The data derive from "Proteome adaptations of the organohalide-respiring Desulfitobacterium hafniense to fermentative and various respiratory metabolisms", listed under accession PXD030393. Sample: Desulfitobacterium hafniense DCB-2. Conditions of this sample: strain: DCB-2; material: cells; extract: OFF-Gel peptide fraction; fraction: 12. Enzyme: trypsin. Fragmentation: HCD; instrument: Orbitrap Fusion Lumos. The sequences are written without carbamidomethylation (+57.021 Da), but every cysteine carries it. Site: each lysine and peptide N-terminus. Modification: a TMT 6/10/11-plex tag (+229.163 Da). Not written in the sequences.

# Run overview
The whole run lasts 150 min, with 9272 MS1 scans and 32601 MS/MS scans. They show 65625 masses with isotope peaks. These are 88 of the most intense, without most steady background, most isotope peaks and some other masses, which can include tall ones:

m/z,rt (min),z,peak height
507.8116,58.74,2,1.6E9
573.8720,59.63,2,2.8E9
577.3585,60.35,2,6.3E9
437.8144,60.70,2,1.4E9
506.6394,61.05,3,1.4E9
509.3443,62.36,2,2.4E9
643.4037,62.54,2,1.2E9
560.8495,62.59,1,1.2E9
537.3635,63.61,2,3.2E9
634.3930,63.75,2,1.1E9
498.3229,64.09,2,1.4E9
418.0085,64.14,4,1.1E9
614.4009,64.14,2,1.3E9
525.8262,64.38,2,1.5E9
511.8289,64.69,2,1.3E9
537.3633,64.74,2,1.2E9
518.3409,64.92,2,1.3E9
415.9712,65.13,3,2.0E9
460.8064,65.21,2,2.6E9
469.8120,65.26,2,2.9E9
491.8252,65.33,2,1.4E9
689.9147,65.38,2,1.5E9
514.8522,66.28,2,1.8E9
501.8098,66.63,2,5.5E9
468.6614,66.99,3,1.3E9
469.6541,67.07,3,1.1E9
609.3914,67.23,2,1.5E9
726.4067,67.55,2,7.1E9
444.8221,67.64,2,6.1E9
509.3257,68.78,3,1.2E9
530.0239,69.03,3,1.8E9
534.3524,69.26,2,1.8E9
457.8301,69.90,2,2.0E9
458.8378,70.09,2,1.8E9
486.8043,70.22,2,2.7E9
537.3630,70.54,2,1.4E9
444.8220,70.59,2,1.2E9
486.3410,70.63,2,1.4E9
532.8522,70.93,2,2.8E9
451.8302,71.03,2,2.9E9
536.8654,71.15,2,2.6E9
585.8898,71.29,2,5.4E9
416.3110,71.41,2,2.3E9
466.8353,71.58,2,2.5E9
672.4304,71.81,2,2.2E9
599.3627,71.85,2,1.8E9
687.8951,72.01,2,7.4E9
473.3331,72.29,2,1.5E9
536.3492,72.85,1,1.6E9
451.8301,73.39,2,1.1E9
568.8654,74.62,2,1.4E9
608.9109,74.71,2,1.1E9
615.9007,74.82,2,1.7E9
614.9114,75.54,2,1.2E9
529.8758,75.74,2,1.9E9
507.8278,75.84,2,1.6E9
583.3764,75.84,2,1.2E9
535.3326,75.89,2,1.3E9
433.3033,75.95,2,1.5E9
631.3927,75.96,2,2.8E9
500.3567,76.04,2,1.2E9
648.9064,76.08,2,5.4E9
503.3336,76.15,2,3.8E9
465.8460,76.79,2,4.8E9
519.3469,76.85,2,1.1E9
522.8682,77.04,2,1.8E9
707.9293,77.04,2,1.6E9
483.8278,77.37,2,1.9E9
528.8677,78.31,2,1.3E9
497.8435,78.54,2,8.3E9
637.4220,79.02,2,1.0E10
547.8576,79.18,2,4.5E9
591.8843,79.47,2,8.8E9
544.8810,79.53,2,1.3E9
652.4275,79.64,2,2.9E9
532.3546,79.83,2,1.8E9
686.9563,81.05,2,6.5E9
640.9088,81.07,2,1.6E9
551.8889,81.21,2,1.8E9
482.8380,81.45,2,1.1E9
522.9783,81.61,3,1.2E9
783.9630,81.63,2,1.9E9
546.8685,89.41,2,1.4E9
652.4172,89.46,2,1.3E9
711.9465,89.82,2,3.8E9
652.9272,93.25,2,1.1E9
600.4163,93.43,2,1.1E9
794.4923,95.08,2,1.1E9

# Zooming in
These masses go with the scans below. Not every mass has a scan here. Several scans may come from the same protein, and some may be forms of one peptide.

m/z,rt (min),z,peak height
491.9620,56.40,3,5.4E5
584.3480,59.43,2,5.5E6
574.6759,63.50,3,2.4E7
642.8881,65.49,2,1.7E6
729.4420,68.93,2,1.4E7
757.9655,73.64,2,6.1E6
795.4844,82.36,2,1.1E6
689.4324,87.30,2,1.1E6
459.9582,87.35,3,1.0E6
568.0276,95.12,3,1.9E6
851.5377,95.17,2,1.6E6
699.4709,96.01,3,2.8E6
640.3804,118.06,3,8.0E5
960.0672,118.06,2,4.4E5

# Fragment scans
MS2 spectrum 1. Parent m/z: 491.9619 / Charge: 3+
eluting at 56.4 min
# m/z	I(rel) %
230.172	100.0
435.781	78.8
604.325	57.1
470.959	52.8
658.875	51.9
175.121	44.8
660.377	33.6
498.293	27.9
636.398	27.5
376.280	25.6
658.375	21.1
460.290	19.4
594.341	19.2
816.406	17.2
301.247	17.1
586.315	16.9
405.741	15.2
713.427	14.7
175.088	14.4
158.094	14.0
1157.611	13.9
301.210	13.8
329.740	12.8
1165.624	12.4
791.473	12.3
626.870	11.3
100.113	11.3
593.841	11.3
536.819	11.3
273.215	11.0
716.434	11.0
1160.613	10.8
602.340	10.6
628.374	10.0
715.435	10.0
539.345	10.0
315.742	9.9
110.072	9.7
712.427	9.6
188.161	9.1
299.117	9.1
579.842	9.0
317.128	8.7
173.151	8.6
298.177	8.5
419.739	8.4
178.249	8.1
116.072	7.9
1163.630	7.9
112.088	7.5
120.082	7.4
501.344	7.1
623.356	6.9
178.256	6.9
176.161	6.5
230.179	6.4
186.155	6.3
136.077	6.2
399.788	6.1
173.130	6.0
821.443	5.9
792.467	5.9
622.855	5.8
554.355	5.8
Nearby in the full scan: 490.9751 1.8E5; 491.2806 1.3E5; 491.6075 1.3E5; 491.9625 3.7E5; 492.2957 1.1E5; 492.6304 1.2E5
Shortlist:
- AKPDW[+15.9949]NIR (prob. 0.90)
Fragment assignments:
R-NH3 immonium 112.088
y(1)-NH3 158.094
y(1) 175.121
cleaved tag 230.172
a(1) 273.215
b(1) 301.210
b(2)(2+) 329.740
b(4)(2+) 435.781
b(5)(2+) 536.819
y(4)-H2O 586.315
b(6)(2+) 593.841
y(4) 604.325
y(6) 816.406

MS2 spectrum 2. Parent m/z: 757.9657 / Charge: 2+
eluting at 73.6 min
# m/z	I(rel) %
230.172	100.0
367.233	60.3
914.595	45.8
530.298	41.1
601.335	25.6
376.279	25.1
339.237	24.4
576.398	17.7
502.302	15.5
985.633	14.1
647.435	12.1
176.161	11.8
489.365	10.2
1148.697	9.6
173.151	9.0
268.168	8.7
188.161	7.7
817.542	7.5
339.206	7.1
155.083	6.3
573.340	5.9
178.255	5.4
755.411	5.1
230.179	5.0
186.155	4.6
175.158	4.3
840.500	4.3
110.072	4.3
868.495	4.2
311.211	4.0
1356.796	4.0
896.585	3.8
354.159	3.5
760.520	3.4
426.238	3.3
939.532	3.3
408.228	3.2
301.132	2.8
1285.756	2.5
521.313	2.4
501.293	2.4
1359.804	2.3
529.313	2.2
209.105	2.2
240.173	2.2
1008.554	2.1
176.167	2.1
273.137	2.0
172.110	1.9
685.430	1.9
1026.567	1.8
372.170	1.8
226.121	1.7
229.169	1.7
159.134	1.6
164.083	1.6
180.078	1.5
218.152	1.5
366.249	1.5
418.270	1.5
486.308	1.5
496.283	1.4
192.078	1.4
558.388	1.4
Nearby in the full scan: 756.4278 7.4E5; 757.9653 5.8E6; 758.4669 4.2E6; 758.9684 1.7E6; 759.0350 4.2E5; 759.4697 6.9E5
Shortlist:
- HYAPGLASLK (prob. 0.99)
Fragment assignments:
H immonium 110.072
int PG 155.083
int APG 226.121
cleaved tag 230.172
int PGL 268.168
int APGL 339.206
a(1) 339.237
b(1) 367.233
y(1) 376.279
int PGLAS 426.238
y(2) 489.365
a(2) 502.302
b(2) 530.298
y(3)-H2O 558.388
a(3) 573.340
y(3) 576.398
b(3) 601.335
y(4) 647.435
b(5) 755.411
y(5) 760.520
y(6) 817.542
a(6) 840.500
b(6) 868.495
y(7)-H2O 896.585
y(7) 914.595
b(7) 939.532
y(8) 985.633
b(8)-H2O 1008.554
b(8) 1026.567
y(9) 1148.697

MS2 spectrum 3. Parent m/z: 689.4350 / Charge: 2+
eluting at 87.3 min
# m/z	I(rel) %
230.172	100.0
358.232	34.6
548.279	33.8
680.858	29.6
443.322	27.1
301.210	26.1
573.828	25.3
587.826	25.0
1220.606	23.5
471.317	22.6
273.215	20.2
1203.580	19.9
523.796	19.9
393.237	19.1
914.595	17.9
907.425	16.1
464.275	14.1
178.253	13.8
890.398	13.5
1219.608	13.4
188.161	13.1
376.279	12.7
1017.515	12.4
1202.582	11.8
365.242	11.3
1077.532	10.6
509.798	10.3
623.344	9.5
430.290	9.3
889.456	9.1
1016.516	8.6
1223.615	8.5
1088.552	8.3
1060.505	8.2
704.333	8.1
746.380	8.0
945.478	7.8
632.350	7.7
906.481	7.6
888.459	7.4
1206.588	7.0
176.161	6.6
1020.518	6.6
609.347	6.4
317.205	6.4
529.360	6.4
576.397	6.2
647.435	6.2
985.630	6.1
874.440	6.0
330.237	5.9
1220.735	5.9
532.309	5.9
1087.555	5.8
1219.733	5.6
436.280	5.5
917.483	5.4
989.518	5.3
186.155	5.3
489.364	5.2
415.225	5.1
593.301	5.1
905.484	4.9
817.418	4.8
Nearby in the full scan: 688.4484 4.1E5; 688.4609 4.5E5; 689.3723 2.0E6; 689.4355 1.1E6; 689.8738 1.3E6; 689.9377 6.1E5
Relative to scan 2, this peptide measures about 137.06 Da lighter. Shared peaks include that scan's y(1), y(2), y(3), y(4), y(7) and y(8). Moved by the same mass: scan 2's b(2) to 393.237 (b(1) here), b(3) to 464.275 (b(2) here).
Shortlist:
- YAPGLASLK (prob. 0.90)
Fragment assignments:
cleaved tag 230.172
a(1) 365.242
y(1) 376.279
b(1) 393.237
a(2) 436.280
b(2) 464.275
y(2) 489.364
y(3) 576.397
y(4) 647.435
y(7) 914.595
y(8) 985.630

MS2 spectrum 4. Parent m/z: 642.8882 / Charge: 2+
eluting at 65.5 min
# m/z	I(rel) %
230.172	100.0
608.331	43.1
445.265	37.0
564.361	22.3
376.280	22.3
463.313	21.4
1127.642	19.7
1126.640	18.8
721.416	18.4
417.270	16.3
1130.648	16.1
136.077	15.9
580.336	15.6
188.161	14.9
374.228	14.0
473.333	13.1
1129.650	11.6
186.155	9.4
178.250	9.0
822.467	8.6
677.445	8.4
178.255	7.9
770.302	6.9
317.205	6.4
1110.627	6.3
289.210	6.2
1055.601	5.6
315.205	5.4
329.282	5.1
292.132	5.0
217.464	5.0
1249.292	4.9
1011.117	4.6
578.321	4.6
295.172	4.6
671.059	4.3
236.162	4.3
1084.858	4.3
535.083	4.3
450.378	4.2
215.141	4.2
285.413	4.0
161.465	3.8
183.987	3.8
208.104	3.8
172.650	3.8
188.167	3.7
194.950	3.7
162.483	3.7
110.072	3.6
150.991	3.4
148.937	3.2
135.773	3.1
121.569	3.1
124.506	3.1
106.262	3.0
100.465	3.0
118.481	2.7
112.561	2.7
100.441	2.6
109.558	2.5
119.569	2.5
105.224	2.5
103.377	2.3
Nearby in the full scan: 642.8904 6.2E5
Shortlist:
- SGAYLTSK (prob. 0.99)
Fragment assignments:
Y immonium 136.077
cleaved tag 230.172
a(1) 289.210
int GAY 292.132
b(1) 317.205
b(2) 374.228
y(1) 376.280
a(3) 417.270
b(3) 445.265
y(2) 463.313
y(3) 564.361
a(4) 580.336
b(4) 608.331
y(4) 677.445
b(5) 721.416
b(6) 822.467

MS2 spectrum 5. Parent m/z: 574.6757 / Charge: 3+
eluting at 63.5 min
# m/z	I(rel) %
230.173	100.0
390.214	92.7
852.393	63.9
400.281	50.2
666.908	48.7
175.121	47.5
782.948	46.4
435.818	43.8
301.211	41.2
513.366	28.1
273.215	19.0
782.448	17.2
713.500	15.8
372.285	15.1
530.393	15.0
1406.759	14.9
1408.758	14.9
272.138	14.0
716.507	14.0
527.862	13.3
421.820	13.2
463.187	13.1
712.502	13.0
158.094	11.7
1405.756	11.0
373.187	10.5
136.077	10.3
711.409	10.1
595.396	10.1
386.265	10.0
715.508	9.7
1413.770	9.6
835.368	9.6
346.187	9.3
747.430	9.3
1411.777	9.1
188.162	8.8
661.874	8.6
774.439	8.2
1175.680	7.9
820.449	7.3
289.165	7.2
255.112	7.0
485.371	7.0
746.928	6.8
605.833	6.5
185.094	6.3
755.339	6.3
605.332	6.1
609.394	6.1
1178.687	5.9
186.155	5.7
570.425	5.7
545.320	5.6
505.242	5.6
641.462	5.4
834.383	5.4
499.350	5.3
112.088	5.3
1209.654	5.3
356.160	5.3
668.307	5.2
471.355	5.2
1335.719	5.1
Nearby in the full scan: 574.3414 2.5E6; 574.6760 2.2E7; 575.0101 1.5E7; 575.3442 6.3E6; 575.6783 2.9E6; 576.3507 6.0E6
Shortlist:
- AVIKPSYDTNR (prob. 0.99)
Fragment assignments:
R-NH3 immonium 112.088
Y immonium 136.077
y(1)-NH3 158.094
y(1) 175.121
int PS 185.094
cleaved tag 230.173
y(2)-NH3 272.138
a(1) 273.215
y(2) 289.165
b(1) 301.211
a(2) 372.285
y(3)-NH3 373.187
y(3) 390.214
b(2) 400.281
b(4)(2+) 435.818
int PSYD 463.187
int IK 471.355
a(3) 485.371
y(4) 505.242
b(3) 513.366
b(6)(2+) 527.862
int VIK 570.425
y(8)(2+) 605.332
y(8)(2+) 13C 605.833
b(7)(2+) 609.394
y(9)(2+) 661.874
b(8)(2+) 666.908
y(5) 668.307
y(10)(2+) 711.409
y(6) 755.339
y(7)-H2O 834.383
y(7)-NH3 835.368
y(7) 852.393
y(8) 1209.654

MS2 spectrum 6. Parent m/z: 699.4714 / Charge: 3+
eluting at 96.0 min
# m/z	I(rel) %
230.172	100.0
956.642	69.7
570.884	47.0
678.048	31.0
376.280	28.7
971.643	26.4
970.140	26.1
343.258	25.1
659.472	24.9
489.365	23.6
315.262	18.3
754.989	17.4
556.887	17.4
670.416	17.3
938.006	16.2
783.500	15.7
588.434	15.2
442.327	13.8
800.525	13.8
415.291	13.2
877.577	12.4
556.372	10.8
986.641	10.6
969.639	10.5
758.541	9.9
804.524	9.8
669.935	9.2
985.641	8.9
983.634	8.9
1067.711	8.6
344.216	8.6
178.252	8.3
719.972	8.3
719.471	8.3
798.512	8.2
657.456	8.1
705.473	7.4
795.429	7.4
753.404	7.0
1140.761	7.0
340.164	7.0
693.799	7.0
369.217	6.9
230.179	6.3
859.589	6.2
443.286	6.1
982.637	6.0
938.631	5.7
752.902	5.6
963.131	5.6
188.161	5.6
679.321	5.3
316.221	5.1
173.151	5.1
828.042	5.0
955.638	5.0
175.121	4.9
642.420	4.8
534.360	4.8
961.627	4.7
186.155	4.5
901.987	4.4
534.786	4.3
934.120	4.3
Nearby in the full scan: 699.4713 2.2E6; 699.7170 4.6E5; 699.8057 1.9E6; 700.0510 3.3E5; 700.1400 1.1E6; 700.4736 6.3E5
Shortlist:
- IVNNLKPTVAVLK (prob. 0.99)
Fragment assignments:
cleaved tag 230.172
a(1) 315.262
b(1) 343.258
int PTVA 369.217
y(1) 376.280
b(2) 442.327
y(2) 489.365
b(3) 556.372
b(6)(2+) 570.884
y(3) 588.434
a(4) 642.420
y(8)(2+) 657.456
y(4) 659.472
b(8)(2+) 669.935
b(4) 670.416
p-NH3(3+) 693.799
b(9)(2+) 719.471
b(9)(2+) 13C 719.972
b(10)(2+) 754.989
y(5) 758.541
b(5) 783.500
b(11)(2+) 804.524
y(11)(2+) 828.042
y(6) 859.589
y(12)(2+) 877.577
y(7)-H2O 938.631
y(7) 956.642
b(6) 1140.761

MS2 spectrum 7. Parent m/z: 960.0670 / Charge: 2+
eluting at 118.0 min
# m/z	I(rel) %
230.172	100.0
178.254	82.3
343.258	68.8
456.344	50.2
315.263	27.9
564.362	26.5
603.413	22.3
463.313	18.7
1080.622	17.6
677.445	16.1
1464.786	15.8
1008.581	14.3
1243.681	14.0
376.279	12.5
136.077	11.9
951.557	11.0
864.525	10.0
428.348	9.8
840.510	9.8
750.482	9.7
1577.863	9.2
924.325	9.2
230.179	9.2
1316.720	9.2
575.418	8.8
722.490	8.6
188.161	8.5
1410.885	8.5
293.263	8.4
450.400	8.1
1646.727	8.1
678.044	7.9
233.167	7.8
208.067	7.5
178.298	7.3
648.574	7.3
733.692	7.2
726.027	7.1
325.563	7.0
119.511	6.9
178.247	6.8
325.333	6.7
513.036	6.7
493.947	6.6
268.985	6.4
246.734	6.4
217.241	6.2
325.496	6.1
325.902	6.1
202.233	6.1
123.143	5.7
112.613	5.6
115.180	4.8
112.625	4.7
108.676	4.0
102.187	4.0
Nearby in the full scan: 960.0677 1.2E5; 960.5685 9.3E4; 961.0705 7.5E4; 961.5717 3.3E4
Relative to scan 4, the neutral mass is about 634.36 Da heavier. Shared peaks include scan 4's y(1), y(2), y(3) and y(4). Shifted by that mass: scan 4's b(1) to 951.557 (b(6) here), b(2) to 1008.581 (b(7) here).
Shortlist:
- LLFFNSGAYLTSK (prob. 0.99)
Fragment assignments:
Y immonium 136.077
cleaved tag 230.172
a(1) 315.263
b(1) 343.258
y(1) 376.279
a(2) 428.348
b(2) 456.344
y(2) 463.313
y(3) 564.362
a(3) 575.418
b(3) 603.413
y(4) 677.445
a(4) 722.490
b(4) 750.482
y(5) 840.510
b(5) 864.525
b(6) 951.557
b(7) 1008.581
y(10) 1316.720

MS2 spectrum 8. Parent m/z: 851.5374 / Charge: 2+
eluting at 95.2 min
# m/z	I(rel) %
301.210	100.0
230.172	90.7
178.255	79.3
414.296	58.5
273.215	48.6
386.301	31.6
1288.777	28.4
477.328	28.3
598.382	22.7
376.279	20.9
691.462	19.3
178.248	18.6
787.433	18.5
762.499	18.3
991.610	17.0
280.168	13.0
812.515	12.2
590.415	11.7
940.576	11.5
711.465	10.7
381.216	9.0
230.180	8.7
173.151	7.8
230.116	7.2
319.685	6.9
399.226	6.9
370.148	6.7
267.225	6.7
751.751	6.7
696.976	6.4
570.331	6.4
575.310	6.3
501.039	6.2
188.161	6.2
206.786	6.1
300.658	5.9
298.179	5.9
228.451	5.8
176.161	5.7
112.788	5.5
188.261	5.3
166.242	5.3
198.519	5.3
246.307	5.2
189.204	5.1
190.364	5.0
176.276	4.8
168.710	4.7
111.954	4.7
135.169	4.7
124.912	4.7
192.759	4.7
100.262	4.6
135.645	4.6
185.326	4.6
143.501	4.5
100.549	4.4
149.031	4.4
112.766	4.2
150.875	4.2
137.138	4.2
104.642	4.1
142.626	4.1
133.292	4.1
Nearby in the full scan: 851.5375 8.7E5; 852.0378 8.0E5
Shortlist:
- ALPSLTQATLTK (prob. 0.99)
Fragment assignments:
int TQ 230.116
cleaved tag 230.172
a(1) 273.215
int LPS-H2O 280.168
int LPS 298.179
b(1) 301.210
y(1) 376.279
a(2) 386.301
int PSLT 399.226
b(2) 414.296
y(2) 477.328
y(3) 590.415
b(4) 598.382
y(4) 691.462
b(5) 711.465
y(5) 762.499
b(6) 812.515
b(7) 940.576
y(7) 991.610
y(10) 1288.777

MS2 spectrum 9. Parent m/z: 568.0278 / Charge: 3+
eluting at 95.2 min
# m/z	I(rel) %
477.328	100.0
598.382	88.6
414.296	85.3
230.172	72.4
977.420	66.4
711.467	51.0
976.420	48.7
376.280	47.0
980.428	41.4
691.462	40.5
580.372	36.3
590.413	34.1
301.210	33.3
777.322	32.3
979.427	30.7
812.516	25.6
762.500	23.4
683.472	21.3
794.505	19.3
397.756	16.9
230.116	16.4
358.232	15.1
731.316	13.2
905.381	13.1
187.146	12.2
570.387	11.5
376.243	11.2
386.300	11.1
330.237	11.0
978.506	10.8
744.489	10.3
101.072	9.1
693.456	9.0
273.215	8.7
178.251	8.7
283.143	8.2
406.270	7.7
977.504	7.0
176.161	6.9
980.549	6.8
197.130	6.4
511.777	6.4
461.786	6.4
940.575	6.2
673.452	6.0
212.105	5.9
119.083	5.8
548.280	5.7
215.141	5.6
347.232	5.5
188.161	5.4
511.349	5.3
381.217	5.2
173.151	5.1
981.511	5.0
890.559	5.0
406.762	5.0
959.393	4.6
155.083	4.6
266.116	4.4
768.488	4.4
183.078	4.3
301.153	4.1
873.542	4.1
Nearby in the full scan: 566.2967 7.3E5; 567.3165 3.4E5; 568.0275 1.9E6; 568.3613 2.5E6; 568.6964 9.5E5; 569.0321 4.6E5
Same neutral mass as scan 8, in a different charge state and at about the same time. Shared peaks include scan 8's b(5), b(6), b(7), y(1), y(2), y(3), y(4) and y(5).
Shortlist:
- ALPSLTQATLTK (prob. 0.99)
Fragment assignments:
Q immonium 101.072
int LT-CO 187.146
int LT-H2O 197.130
int TQ-H2O 212.105
int LT 215.141
int TQ 230.116
cleaved tag 230.172
a(1) 273.215
int TQA-H2O 283.143
int TQA 301.153
b(1) 301.210
y(1) 376.280
a(2) 386.300
b(2) 414.296
y(2) 477.328
b(3) 511.349
a(4) 570.387
b(4)-H2O 580.372
y(3) 590.413
b(4) 598.382
y(4)-H2O 673.452
a(5) 683.472
y(4) 691.462
b(5)-H2O 693.456
b(5) 711.467
y(5)-H2O 744.489
y(5) 762.500
b(6)-H2O 794.505
b(6) 812.516
y(6) 890.559
b(7) 940.575

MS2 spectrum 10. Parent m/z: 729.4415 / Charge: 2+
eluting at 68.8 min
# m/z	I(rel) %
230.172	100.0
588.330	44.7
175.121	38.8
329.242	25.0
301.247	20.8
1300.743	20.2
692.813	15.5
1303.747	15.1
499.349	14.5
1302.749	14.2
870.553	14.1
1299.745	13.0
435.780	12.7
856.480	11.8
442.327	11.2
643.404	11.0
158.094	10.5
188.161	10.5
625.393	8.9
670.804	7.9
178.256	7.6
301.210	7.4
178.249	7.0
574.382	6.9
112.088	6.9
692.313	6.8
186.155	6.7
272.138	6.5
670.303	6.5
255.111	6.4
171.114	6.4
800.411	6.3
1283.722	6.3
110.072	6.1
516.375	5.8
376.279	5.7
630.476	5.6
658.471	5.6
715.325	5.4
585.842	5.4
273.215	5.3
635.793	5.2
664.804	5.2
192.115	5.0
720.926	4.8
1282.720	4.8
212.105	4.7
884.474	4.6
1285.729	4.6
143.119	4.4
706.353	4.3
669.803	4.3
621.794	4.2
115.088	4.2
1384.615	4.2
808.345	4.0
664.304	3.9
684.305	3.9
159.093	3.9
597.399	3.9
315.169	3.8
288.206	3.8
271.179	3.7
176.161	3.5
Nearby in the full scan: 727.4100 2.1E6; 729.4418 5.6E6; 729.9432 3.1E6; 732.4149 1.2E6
Compared with scan 1, this peptide measures about 16.00 Da lighter. The peaks in common include that scan's b(1), b(4)(2+) and y(1). Shifted by that mass, divided by the ion's charge: that scan's b(6)(2+) to 585.842, y(4) to 588.330, y(6) to 800.411.
Shortlist:
- AKPDWNIR (prob. 0.95)
Fragment assignments:
R-NH3 immonium 112.088
y(1)-NH3 158.094
W immonium 159.093
y(1) 175.121
cleaved tag 230.172
y(2)-NH3 271.179
a(1) 273.215
y(2) 288.206
b(1) 301.210
b(4)(2+) 435.780
b(6)(2+) 585.842
y(4) 588.330
a(2) 630.476
b(2) 658.471
p-NH3(2+) 720.926
y(6) 800.411
b(4) 870.553

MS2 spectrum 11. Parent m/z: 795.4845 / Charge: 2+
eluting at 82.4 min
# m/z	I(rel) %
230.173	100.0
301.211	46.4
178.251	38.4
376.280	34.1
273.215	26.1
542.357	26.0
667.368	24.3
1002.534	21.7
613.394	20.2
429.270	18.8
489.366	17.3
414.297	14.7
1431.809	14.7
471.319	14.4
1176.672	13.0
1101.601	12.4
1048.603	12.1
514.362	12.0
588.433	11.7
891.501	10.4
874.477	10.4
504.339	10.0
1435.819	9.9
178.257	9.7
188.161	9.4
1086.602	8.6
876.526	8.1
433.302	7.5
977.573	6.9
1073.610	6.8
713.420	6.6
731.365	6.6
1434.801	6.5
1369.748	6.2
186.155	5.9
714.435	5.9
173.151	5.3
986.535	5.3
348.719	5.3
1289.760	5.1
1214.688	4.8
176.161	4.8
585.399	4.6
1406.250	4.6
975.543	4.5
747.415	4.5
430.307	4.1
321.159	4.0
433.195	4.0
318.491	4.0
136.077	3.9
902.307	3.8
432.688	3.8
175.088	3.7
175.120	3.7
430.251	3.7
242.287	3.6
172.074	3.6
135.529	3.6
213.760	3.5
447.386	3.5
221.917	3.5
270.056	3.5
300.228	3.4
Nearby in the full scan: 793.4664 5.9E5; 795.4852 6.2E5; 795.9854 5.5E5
Shortlist:
- ALGAATCQVLK (prob. 0.99)
Fragment assignments:
cleaved tag 230.173
a(1) 273.215
b(1) 301.211
y(1) 376.280
b(2) 414.297
y(5)-NH3(2+) 430.251
b(3) 471.319
y(2) 489.366
a(4) 514.362
b(4) 542.357
a(5) 585.399
y(3) 588.433
b(5) 613.394
b(6) 714.435
b(7) 874.477
y(5) 876.526
y(6) 977.573
b(8) 1002.534
y(7) 1048.603
a(9) 1073.610
b(9) 1101.601
y(9) 1176.672
b(10) 1214.688
y(10) 1289.760

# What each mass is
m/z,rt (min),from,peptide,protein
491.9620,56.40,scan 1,AKPDW[+15.9949]NIR,Histone deacetylase superfamily (B8FWE7)
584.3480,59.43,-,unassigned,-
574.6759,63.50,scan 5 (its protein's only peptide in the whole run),AVIKPSYDTNR,Radical SAM domain protein (B8FTU1) (rests on one peptide)
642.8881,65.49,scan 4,SGAYLTSK,SirA family protein (B8FWU1)
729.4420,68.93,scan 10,AKPDWNIR,Histone deacetylase superfamily (B8FWE7)
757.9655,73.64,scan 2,HYAPGLASLK,Histone deacetylase superfamily (B8FWE7)
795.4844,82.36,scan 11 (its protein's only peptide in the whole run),ALGAATCQVLK,Transposase IS4 family protein (B8G0N5) (rests on one peptide)
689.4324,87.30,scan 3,YAPGLASLK,Histone deacetylase superfamily (B8FWE7)
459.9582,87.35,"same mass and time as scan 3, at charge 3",YAPGLASLK,Histone deacetylase superfamily (B8FWE7)
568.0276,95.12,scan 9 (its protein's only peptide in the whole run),ALPSLTQATLTK,"Transcriptional regulator, HxlR family (B8FS18) (rests on one peptide)"
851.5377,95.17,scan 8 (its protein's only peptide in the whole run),ALPSLTQATLTK,"Transcriptional regulator, HxlR family (B8FS18) (rests on one peptide)"
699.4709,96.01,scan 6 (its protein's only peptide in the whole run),IVNNLKPTVAVLK,RND related barrel-sandwich hybrid domain-containing protein (B8FT42) (rests on one peptide)
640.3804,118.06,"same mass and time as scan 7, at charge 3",LLFFNSGAYLTSK,SirA family protein (B8FWU1)
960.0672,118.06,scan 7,LLFFNSGAYLTSK,SirA family protein (B8FWU1)

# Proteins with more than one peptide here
- Scans 1, 2, 3 and 10: 3 peptides of Histone deacetylase superfamily (Dhaf_2733, B8FWE7). These scans cover residues 47-56 and 326-333 of its 441 residues.
- Scans 4 and 7: 2 peptides of SirA family protein (Dhaf_4588, B8FWU1). These scans cover residues 127-139 of its 197 residues.